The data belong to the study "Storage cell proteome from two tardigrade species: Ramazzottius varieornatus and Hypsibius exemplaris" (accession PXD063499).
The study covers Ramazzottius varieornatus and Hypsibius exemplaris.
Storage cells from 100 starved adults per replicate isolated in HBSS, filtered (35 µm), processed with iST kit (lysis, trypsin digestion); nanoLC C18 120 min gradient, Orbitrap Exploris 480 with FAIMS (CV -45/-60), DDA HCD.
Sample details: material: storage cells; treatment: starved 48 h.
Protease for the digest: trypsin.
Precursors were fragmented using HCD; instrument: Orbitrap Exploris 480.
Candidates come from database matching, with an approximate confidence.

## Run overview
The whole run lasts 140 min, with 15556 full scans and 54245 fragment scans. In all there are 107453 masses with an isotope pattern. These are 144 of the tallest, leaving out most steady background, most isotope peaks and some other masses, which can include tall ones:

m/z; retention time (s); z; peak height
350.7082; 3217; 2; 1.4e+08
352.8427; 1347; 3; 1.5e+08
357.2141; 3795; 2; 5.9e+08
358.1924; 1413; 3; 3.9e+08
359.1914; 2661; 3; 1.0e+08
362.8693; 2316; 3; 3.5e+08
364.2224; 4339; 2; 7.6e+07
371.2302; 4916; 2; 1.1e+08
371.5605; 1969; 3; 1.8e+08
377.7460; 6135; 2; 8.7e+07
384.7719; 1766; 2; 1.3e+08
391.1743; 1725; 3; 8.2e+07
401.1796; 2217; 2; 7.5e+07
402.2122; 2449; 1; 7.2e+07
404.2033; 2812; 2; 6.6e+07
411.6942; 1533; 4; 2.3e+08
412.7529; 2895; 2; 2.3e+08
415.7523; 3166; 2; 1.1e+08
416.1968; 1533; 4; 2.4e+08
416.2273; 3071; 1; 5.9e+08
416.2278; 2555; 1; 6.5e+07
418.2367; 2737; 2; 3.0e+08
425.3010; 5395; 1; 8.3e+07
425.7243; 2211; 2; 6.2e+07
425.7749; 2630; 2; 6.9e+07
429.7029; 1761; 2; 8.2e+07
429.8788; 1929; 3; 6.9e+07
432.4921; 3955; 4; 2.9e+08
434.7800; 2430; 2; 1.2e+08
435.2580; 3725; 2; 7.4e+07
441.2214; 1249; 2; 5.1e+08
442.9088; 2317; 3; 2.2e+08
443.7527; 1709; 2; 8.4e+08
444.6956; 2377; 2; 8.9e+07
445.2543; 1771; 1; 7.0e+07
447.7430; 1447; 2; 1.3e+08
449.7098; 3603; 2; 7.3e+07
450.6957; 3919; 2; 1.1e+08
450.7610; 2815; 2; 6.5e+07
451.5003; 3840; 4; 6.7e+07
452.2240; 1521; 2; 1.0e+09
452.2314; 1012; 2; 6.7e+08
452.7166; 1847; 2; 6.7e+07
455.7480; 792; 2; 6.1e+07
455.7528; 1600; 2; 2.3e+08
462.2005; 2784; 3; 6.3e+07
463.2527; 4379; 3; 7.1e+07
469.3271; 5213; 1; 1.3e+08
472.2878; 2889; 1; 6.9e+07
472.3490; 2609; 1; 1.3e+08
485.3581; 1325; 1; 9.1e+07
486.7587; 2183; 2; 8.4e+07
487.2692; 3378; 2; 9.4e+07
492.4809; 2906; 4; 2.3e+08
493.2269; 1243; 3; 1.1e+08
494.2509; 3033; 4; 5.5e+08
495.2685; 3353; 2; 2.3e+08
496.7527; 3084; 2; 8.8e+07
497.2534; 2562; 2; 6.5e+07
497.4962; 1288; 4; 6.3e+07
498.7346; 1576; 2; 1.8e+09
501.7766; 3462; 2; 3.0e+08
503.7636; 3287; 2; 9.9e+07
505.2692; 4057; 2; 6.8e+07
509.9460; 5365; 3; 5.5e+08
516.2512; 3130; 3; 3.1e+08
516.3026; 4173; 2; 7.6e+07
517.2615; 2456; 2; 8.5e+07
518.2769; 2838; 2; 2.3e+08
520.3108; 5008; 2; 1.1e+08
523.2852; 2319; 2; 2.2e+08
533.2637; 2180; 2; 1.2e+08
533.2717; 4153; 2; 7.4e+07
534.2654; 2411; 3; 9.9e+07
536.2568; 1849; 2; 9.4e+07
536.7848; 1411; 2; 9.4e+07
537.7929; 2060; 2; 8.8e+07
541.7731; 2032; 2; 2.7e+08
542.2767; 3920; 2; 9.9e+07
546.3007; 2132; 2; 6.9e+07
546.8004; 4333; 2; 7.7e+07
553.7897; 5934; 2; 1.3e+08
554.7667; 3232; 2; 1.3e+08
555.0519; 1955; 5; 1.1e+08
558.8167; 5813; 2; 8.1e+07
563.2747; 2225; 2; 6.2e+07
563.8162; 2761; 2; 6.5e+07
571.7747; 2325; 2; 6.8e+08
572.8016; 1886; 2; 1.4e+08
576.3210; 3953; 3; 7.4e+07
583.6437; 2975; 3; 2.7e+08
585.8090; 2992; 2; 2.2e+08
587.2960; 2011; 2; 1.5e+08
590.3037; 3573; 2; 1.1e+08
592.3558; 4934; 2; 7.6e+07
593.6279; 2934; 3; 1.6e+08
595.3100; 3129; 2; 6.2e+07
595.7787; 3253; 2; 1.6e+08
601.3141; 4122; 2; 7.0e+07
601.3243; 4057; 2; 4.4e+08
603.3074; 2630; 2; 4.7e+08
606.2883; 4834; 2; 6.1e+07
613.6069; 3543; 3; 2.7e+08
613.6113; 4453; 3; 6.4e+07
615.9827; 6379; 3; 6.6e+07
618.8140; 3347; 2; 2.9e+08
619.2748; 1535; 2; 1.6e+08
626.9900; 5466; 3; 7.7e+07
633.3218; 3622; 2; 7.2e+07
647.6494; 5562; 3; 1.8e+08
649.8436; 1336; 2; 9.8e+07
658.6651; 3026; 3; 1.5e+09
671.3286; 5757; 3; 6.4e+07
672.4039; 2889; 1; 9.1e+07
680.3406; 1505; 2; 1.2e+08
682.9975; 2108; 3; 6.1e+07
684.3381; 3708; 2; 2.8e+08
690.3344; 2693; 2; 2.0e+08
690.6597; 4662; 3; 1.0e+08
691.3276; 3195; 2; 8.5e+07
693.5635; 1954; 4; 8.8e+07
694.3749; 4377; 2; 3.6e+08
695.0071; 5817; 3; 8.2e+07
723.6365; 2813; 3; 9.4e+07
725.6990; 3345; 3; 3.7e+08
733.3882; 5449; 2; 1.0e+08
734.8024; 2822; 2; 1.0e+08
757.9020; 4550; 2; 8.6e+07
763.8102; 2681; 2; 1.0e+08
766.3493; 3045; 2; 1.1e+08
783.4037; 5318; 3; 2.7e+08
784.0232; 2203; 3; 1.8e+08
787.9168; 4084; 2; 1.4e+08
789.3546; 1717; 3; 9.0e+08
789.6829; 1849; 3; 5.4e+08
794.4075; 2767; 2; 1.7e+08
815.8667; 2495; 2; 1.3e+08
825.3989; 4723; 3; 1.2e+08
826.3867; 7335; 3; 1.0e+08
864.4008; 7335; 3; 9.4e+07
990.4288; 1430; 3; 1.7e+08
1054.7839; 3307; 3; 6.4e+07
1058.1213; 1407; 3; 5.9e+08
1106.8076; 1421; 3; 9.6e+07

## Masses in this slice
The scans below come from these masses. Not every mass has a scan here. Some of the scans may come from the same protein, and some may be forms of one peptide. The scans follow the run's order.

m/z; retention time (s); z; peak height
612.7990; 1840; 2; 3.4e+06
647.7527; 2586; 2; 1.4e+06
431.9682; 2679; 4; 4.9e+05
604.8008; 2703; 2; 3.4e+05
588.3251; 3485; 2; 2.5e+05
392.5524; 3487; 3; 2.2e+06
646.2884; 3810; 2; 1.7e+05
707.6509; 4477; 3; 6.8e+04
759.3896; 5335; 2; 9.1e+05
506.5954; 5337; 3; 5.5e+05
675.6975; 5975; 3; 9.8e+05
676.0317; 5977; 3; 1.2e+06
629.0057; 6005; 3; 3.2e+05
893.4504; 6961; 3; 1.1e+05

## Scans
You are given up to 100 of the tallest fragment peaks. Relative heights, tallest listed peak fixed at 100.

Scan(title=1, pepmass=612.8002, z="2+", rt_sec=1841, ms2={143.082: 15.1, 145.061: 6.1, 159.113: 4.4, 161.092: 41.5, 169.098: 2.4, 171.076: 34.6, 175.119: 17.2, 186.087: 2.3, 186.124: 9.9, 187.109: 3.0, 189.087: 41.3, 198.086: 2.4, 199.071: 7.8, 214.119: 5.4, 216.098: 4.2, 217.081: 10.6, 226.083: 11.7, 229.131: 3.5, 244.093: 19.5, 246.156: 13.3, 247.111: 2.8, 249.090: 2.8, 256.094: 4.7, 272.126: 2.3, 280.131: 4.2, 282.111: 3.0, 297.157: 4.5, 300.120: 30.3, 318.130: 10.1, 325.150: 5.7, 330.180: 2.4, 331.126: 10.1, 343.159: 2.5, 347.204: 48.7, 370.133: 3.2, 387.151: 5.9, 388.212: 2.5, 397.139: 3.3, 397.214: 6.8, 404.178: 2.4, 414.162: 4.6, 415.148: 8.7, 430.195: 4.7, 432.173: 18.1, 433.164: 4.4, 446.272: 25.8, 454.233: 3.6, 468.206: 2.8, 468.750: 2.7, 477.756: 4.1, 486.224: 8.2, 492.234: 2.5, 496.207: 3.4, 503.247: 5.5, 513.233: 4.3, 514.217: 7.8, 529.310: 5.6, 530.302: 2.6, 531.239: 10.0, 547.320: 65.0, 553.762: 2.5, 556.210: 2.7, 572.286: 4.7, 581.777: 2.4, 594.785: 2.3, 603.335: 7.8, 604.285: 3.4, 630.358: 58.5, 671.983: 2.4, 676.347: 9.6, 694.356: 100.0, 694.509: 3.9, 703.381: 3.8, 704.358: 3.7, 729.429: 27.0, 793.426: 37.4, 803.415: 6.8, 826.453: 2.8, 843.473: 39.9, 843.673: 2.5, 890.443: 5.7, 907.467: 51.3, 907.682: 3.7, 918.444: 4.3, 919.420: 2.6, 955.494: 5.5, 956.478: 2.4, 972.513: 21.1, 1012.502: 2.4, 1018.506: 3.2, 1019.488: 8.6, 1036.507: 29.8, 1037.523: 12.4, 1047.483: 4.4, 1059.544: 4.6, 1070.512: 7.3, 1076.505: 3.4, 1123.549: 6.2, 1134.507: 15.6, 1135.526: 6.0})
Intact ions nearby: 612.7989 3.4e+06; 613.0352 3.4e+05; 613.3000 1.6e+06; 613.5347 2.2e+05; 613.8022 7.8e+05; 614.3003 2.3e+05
Candidates, best first:
#1 TSENVM[Oxidation]TVTAR (confidence 0.99)
Explained peaks: 161.092 [a2] | 171.076 [b2-18] | 175.119 [y1] | 186.124 [internal-NV-28] | 189.087 [b2] | 199.071 [internal-SE-18] | 214.119 [internal-NV] | 216.098 [internal-EN-28] | 217.081 [internal-SE] | 226.083 [internal-EN-18] | 229.131 [y2-17] | 244.093 [internal-EN] | 246.156 [y2] | 247.111 [internal-VM[Oxidation]] | 249.090 [internal-M[Oxidation]T] | 300.120 [b3-18] | 318.130 [b3] | 325.150 [internal-ENV-18] | 330.180 [y3-17] | 331.126 [internal-SEN] | 343.159 [internal-ENV] | 347.204 [y3] | 388.212 [y7-18^2] | 397.214 [y7^2] | 404.178 [a4] | 414.162 [b4-18] | 415.148 [b4-17] | 430.195 [internal-SENV] | 432.173 [b4] | 446.272 [y4] | 454.233 [y8^2] | 503.247 [a5] | 513.233 [b5-18] | 514.217 [b5-17] | 529.310 [y5-18] | 531.239 [b5] | 547.320 [y5] | 553.762 [y10-17^2] | 604.285 [precursor-17^2] | 630.358 [y6-64] | 676.347 [y6-18] | 694.356 [y6] | 729.429 [y7-64] | 793.426 [y7] | 843.473 [y8-64] | 890.443 [y8-17] | 907.467 [y8] | 972.513 [y9-64] | 1018.506 [y9-18] | 1019.488 [y9-17] | 1036.507 [y9] | 1059.544 [y10-64] | 1123.549 [y10]

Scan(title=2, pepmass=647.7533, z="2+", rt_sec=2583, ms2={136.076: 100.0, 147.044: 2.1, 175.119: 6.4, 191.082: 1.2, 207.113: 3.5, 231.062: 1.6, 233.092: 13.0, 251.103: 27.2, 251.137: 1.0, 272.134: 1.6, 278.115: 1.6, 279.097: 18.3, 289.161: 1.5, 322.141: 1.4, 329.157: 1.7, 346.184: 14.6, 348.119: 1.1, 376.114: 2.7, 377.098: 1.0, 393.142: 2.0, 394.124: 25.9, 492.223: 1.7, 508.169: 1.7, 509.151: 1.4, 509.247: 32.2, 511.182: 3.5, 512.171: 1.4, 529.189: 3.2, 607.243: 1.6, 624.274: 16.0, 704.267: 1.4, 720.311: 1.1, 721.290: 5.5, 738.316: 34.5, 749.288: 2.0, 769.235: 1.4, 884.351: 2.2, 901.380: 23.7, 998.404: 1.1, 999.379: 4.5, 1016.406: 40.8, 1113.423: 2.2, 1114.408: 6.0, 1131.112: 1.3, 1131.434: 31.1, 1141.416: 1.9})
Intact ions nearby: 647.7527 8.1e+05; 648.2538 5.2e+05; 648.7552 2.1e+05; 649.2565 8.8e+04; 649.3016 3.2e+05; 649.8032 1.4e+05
Candidates, best first:
#1 YDDYNDYGNR (confidence 0.99)
Explained peaks: 136.076 [imm. Y] | 175.119 [y1] | 231.062 [internal-DD] | 251.103 [a2] | 272.134 [y2-17] | 278.115 [internal-YN] | 279.097 [b2] | 289.161 [y2] | 329.157 [y3-17] | 346.184 [y3] | 376.114 [b3-18] | 393.142 [internal-DYN] | 394.124 [b3] | 492.223 [y4-17] | 508.169 [internal-DDYN] | 509.247 [y4] | 607.243 [y5-17] | 624.274 [y5] | 720.311 [y6-18] | 721.290 [y6-17] | 738.316 [y6] | 769.235 [b6-17] | 884.351 [y7-17] | 901.380 [y7] | 998.404 [y8-18] | 999.379 [y8-17] | 1016.406 [y8] | 1113.423 [y9-18] | 1114.408 [y9-17] | 1131.434 [y9]

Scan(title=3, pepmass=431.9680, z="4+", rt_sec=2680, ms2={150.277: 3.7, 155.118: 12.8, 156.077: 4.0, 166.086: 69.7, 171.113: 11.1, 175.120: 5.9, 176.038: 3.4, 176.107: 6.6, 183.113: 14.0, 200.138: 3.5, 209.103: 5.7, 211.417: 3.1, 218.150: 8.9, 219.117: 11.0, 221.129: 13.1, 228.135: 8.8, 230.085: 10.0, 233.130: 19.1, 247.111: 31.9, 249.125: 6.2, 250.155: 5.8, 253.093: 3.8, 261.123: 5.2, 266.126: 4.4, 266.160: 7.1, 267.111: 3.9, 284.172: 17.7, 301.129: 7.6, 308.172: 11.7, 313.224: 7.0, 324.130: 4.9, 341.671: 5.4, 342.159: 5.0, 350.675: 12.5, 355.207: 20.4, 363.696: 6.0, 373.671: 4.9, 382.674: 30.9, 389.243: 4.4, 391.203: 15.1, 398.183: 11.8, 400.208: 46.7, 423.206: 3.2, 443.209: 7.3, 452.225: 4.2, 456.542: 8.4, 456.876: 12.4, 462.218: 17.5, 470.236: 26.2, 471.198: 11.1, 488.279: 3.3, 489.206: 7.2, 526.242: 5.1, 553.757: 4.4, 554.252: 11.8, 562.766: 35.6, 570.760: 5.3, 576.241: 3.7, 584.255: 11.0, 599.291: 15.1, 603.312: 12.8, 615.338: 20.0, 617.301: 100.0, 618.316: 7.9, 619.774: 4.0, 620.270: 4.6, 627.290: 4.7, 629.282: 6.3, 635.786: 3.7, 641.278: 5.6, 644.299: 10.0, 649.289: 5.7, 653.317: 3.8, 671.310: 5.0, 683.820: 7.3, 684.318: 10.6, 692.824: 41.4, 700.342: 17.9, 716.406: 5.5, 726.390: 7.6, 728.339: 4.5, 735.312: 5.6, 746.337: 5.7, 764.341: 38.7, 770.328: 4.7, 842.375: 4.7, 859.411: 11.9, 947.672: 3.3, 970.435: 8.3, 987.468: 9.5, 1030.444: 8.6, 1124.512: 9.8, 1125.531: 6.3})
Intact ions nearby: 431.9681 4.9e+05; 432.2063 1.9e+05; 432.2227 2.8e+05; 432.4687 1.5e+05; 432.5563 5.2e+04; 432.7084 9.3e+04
Candidates, best first:
#1 LGGIPYHQNQFDHAK (confidence 0.99)
Explained peaks: 171.113 [b2] | 200.138 [a3] | 218.150 [y2] | 228.135 [b3] | 249.125 [y6^3] | 324.130 [internal-DHA] | 355.207 [y3] | 398.183 [internal-PYH] | 452.225 [y4-18] | 462.218 [y11^3] | 470.236 [y4] | 471.198 [internal-FDHA] | 526.242 [internal-PYHQ] | 553.757 [y9-18^2] | 554.252 [y9-17^2] | 562.766 [y9^2] | 599.291 [y5-18] | 617.301 [y5] | 635.786 [y10-17^2] | 644.299 [y10^2] | 683.820 [y11-18^2] | 684.318 [y11-17^2] | 692.824 [y11^2] | 728.339 [y6-17] | 842.375 [y7-17] | 859.411 [y7] | 970.435 [y8-17] | 987.468 [y8] | 1124.512 [y9]

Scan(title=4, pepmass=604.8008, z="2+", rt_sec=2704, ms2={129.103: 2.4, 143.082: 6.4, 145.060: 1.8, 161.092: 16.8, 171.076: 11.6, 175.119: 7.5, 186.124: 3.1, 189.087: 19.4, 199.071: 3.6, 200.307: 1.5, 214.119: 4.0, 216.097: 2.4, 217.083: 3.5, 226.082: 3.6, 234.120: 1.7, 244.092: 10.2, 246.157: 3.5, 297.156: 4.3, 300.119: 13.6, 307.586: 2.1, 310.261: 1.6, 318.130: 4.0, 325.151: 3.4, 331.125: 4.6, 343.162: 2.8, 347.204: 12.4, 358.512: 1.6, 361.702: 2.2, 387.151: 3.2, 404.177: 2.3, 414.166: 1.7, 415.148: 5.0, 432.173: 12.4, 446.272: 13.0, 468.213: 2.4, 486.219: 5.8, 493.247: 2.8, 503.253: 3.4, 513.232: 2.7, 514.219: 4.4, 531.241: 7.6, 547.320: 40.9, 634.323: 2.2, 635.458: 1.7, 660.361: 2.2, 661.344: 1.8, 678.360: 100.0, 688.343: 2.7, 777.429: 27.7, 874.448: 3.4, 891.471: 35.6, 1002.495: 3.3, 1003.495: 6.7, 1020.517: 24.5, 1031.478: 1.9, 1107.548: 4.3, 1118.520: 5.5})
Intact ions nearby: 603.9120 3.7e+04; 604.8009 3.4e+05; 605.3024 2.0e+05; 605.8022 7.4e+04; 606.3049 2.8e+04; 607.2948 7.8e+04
Relative to scan 1, this peptide measures about 16.00 Da lighter. Shared peaks include scan 1's b3, b4, b5, y1, y2, y3, y4 and y5. Moved by the same mass: that scan's y6 to 678.360, y7 to 777.429, y8 to 891.471, y9 to 1020.517, y10 to 1107.548.
Candidates, best first:
#1 TSENVMTVTAR (confidence 0.99)
Explained peaks: 161.092 [a2] | 171.076 [b2-18] | 175.119 [y1] | 186.124 [internal-NV-28] | 189.087 [b2] | 199.071 [internal-SE-18] | 214.119 [internal-NV] | 216.097 [internal-EN-28] | 217.083 [internal-SE] | 226.082 [internal-EN-18] | 244.092 [internal-EN] | 246.157 [y2] | 300.119 [b3-18] | 318.130 [b3] | 325.151 [internal-ENV-18] | 331.125 [internal-SEN] | 343.162 [internal-ENV] | 347.204 [y3] | 404.177 [a4] | 414.166 [b4-18] | 415.148 [b4-17] | 432.173 [b4] | 446.272 [y4] | 513.232 [b5-18] | 514.219 [b5-17] | 531.241 [b5] | 547.320 [y5] | 678.360 [y6] | 777.429 [y7] | 874.448 [y8-17] | 891.471 [y8] | 1002.495 [y9-18] | 1003.495 [y9-17] | 1020.517 [y9] | 1107.548 [y10]

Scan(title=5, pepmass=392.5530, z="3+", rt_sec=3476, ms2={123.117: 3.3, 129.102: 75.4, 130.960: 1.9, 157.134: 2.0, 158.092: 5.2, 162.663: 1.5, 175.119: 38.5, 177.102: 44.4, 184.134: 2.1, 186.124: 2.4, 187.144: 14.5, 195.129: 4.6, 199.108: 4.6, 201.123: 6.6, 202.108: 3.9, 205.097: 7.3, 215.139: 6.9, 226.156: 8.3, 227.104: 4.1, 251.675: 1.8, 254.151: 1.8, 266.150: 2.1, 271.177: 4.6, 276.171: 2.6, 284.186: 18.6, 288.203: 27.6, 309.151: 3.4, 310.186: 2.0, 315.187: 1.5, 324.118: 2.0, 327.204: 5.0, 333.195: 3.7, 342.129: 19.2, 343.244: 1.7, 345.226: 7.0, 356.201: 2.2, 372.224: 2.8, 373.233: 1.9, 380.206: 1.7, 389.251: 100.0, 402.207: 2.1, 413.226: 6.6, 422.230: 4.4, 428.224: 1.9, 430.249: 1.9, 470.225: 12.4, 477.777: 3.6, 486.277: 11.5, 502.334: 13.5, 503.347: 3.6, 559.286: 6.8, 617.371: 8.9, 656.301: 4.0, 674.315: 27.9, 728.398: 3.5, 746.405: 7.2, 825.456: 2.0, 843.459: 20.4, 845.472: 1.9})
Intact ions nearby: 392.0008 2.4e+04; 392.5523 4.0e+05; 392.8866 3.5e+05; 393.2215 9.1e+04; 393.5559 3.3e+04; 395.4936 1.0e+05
Candidates, best first:
#1 GFKPEDITIR (confidence 0.99)
Explained peaks: 158.092 [y1-17] | 175.119 [y1] | 177.102 [a2] | 186.124 [y3-18^2] | 187.144 [internal-IT-28] | 195.129 [y3^2] | 199.108 [internal-PE-28] | 205.097 [b2] | 215.139 [internal-IT] | 226.156 [internal-KP] | 227.104 [internal-PE] | 251.675 [y4^2] | 271.177 [y2-17] | 276.171 [internal-FK] | 288.203 [y2] | 315.187 [b3-18] | 324.118 [internal-PED-18] | 333.195 [b3] | 342.129 [internal-PED] | 372.224 [y3-17] | 389.251 [y3] | 422.230 [y7^2] | 430.249 [b4] | 470.225 [internal-KPED] | 486.277 [y8^2] | 502.334 [y4] | 559.286 [b5] | 617.371 [y5] | 656.301 [b6-18] | 674.315 [b6] | 728.398 [y6-18] | 746.405 [y6] | 825.456 [y7-18] | 843.459 [y7]

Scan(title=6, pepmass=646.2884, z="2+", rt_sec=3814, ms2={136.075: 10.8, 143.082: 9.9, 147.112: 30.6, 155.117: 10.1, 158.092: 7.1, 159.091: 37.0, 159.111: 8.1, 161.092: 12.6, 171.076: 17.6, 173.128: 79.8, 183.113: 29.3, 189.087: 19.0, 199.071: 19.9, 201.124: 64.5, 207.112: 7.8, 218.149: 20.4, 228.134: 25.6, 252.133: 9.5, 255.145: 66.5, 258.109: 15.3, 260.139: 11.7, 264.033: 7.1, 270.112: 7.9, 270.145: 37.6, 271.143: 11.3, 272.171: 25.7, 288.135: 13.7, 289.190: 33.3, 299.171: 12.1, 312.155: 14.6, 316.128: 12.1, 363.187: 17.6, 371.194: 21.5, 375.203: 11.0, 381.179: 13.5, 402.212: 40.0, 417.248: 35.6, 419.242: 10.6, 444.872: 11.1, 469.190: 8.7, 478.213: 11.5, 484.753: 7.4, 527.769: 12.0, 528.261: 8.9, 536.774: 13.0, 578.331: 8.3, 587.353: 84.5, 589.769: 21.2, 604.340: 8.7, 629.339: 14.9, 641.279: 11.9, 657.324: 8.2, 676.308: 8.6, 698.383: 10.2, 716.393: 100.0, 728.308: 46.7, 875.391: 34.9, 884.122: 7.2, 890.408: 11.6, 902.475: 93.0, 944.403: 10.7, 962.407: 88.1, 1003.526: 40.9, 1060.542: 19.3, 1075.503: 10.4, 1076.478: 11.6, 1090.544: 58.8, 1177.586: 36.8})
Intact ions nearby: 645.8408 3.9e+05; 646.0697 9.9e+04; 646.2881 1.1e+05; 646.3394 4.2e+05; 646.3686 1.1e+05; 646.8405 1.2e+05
Candidates, best first:
#1 ESISFSYDSEK (confidence 0.99)
Explained peaks: 136.075 [imm. Y] | 147.112 [y1] | 189.087 [a2] | 199.071 [b2-18] | 312.155 [b3-18] | 363.187 [y3] | 478.213 [y4] | 641.279 [y5] | 728.308 [y6] | 944.403 [y8-18] | 962.407 [y8] | 1075.503 [y9]
Likely interfering peptide: LSSTWEGIQAAK, 2+, precursor 645.84. Ions: 201.124 [b2] | 218.149 [y2] | 417.248 [y4] | 587.353 [y6] | 716.393 [y7] | 902.475 [y8] | 1003.526 [y9] | 1090.544 [y10] | 1177.586 [y11]

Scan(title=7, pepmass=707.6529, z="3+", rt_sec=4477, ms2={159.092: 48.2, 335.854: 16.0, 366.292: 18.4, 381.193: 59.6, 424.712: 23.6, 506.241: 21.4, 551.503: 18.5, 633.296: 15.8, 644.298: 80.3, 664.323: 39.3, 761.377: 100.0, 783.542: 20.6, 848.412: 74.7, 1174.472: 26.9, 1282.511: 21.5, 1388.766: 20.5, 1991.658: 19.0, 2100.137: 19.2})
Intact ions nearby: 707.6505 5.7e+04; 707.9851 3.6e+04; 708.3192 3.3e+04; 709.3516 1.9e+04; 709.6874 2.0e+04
Candidates, best first:
#1 GGNDETIDDWAVSPSGNTASK (confidence 0.60)
Explained peaks: 159.092 [imm. W] | 381.193 [y8^2] | 424.712 [y9^2] | 664.323 [y7] | 761.377 [y8] | 848.412 [y9] | 1174.472 [b11]

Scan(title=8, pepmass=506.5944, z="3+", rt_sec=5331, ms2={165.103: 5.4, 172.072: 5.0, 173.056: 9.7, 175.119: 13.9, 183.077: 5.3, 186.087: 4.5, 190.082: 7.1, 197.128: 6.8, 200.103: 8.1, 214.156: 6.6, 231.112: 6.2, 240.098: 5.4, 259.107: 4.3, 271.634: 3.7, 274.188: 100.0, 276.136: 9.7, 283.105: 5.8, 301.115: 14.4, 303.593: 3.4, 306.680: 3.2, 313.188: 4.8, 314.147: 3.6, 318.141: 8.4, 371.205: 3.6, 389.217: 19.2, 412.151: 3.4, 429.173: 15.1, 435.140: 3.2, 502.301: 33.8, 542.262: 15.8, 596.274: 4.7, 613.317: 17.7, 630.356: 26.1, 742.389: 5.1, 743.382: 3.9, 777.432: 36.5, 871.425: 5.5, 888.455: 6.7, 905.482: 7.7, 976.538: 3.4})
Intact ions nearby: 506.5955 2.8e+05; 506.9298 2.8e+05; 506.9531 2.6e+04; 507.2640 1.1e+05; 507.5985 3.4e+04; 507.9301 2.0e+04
Candidates, best first:
#1 DGQQLAQFQLDVR (confidence 0.99)
Explained peaks: 173.056 [b2] | 175.119 [y1] | 186.087 [internal-GQ] | 200.103 [internal-AQ] | 274.188 [y2] | 276.136 [internal-QF] | 283.105 [b3-18] | 301.115 [b3] | 306.680 [y5-18^2] | 313.188 [internal-QLA] | 314.147 [internal-GQQ] | 371.205 [y3-18] | 389.217 [y3] | 412.151 [b4-17] | 429.173 [b4] | 502.301 [y4] | 542.262 [b5] | 596.274 [b6-17] | 630.356 [y5] | 777.432 [y6] | 888.455 [y7-17] | 905.482 [y7] | 976.538 [y8]

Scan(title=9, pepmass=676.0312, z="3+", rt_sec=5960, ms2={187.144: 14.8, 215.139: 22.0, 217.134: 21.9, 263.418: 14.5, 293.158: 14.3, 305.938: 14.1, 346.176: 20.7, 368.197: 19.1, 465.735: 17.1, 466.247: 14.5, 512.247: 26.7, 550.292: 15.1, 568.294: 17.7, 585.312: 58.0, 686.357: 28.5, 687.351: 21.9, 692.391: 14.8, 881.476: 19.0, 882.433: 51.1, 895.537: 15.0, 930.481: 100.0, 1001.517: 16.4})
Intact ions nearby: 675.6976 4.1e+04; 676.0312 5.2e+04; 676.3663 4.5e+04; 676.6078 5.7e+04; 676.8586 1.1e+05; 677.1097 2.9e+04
Candidates, best first:
#1 LTPNGVLSIEAPFTPQANR via the M+1 peak (confidence 0.90)
Explained peaks: 187.144 [a2] | 215.139 [b2] | 293.158 [y5^2] | 346.176 [internal-PFT] | 585.312 [y5] | 686.357 [y6] | 895.537 [b9] | 930.481 [y8] | 1001.517 [y9]

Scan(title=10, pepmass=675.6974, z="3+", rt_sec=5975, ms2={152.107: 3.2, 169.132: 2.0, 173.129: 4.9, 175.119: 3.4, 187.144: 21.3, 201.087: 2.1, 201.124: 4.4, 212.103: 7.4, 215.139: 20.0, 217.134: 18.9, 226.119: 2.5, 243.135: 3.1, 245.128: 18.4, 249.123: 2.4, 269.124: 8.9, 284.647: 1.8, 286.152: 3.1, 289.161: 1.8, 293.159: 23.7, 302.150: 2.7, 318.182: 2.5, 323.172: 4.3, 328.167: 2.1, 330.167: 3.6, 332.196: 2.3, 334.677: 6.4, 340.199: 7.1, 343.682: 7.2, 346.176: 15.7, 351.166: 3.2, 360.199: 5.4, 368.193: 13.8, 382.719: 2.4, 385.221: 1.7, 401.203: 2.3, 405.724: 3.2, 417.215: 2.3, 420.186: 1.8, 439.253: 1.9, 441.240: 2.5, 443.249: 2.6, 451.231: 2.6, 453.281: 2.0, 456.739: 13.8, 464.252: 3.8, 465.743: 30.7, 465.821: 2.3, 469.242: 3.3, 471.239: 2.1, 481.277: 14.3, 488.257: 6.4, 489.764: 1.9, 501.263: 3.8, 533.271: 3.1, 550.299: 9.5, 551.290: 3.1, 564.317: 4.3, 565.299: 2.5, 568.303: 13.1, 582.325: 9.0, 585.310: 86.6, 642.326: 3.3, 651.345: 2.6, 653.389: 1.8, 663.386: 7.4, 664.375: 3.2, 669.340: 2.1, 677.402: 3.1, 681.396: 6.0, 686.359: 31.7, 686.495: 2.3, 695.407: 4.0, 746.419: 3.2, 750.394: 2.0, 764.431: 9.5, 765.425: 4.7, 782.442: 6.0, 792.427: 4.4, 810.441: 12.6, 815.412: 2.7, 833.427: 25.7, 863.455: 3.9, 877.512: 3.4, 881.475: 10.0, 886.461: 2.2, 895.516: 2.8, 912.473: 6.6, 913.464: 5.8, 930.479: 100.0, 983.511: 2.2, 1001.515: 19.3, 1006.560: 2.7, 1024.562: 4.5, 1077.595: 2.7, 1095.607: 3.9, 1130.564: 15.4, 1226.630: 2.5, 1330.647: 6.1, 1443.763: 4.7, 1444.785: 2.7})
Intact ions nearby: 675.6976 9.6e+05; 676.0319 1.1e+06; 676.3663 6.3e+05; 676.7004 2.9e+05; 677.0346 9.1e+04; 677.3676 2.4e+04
Candidates, best first:
#1 LTPNGVLSIEAPFTPQANR (confidence 0.99)
Explained peaks: 173.129 [internal-LS-28] | 175.119 [y1] | 187.144 [a2] | 201.087 [internal-EA] | 201.124 [internal-LS] | 212.103 [internal-PN] | 215.139 [b2] | 217.134 [internal-PF-28] | 226.119 [internal-PQ] | 243.135 [internal-IE] | 245.128 [internal-PF] | 249.123 [internal-FT] | 269.124 [internal-PNG] | 284.647 [y5-17^2] | 289.161 [y2] | 293.159 [y5^2] | 328.167 [internal-PFT-18] | 330.167 [internal-SIE] | 334.677 [y6-18^2] | 343.682 [y6^2] | 346.176 [internal-PFT] | 360.199 [y3] | 368.193 [internal-PNGV] | 401.203 [internal-SIEA] | 417.215 [y7^2] | 443.249 [internal-LSIE] | 456.739 [y8-18^2] | 465.743 [y8^2] | 481.277 [internal-PNGVL] | 488.257 [y4] | 501.263 [y9^2] | 564.317 [b6-18] | 565.299 [b6-17] | 582.325 [b6] | 585.310 [y5] | 642.326 [internal-PFTPQA] | 677.402 [b7-18] | 686.359 [y6] | 695.407 [b7] | 764.431 [b8-18] | 782.442 [b8] | 815.412 [y7-18] | 833.427 [y7] | 877.512 [b9-18] | 895.516 [b9] | 912.473 [y8-18] | 930.479 [y8] | 983.511 [y9-18] | 1001.515 [y9] | 1006.560 [b10-18] | 1024.562 [b10] | 1077.595 [b11-18] | 1095.607 [b11] | 1130.564 [y10] | 1443.763 [y13]

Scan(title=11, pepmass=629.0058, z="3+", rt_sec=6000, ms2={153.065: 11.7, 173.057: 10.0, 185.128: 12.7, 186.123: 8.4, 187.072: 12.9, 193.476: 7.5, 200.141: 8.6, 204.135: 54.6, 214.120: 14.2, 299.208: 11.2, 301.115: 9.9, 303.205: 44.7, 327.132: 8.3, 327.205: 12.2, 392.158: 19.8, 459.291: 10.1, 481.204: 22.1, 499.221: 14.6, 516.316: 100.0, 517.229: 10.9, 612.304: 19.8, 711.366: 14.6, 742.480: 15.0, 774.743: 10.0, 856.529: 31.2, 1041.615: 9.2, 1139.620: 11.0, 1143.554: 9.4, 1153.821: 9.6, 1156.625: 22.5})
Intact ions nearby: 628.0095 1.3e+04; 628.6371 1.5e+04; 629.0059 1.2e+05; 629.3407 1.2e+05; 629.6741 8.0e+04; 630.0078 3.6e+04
Candidates, best first:
#1 EGASTALVDGQNLLGGVVGK (confidence 0.99)
Explained peaks: 173.057 [internal-DG] | 185.128 [internal-AL] | 186.123 [y2-18] | 187.072 [b2] | 204.135 [y2] | 214.120 [internal-GGV] | 301.115 [internal-DGQ] | 303.205 [y3] | 327.132 [b4-18] | 327.205 [internal-LGGV] | 459.291 [y5] | 499.221 [b6-18] | 516.316 [y6] | 517.229 [b6] | 612.304 [b7-18] | 711.366 [b8-18] | 742.480 [y8] | 856.529 [y9] | 1041.615 [y11] | 1139.620 [y12-17] | 1156.625 [y12]

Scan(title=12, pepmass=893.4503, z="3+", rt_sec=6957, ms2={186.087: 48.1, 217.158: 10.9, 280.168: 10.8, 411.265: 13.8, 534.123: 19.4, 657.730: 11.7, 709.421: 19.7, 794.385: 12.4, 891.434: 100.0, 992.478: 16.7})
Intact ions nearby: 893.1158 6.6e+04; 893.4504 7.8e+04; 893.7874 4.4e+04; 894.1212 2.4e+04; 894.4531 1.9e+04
Candidates, best first:
#1 ANIPSLIILDTSDSGSTTPFSDNGVR via the M+1 peak (confidence 0.60)
Explained peaks: 186.087 [b2] | 709.421 [b7] | 794.385 [y7] | 891.434 [y8] | 992.478 [y9]

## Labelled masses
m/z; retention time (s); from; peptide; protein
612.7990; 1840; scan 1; TSENVM[Oxidation]TVTAR; HSP20-3 (A0A1D1UZ79)
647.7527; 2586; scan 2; YDDYNDYGNR; HSP20-3 (A0A1D1UZ79)
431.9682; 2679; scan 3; LGGIPYHQNQFDHAK; Malate dehydrogenase (A0A1D1VF15)
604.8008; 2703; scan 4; TSENVMTVTAR; HSP20-3 (A0A1D1UZ79)
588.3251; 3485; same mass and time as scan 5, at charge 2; GFKPEDITIR; HSP20-3 (A0A1D1UZ79)
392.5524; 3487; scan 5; GFKPEDITIR; HSP20-3 (A0A1D1UZ79)
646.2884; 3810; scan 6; ESISFSYDSEK; SEA domain-containing protein (A0A1D1W1V2)
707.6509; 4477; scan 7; GGNDETIDDWAVSPSGNTASK (uncertain); SEA domain-containing protein (A0A1D1W1V2), if the peptide is right
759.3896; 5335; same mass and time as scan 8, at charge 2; DGQQLAQFQLDVR; HSP20-3 (A0A1D1UZ79)
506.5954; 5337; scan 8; DGQQLAQFQLDVR; HSP20-3 (A0A1D1UZ79)
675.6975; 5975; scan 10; LTPNGVLSIEAPFTPQANR; HSP20-3 (A0A1D1UZ79)
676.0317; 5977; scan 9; LTPNGVLSIEAPFTPQANR via the M+1 peak; HSP20-3 (A0A1D1UZ79)
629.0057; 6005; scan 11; EGASTALVDGQNLLGGVVGK; Malate dehydrogenase (A0A1D1VF15)
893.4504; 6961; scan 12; ANIPSLIILDTSDSGSTTPFSDNGVR via the M+1 peak (uncertain); SEA domain-containing protein (A0A1D1W1V2), if the peptide is right

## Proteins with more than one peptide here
- Scans 1, 2, 4, 5, 8, 9 and 10: 5 peptides of HSP20-3 (RvY_03967-1, A0A1D1UZ79). These scans cover residues 6-15, 83-116 and 149-167 of its 218 residues.
- Scans 3 and 11: 2 peptides of Malate dehydrogenase (RvY_11102-1, A0A1D1VF15). These scans cover residues 148-167 and 401-415 of its 430 residues.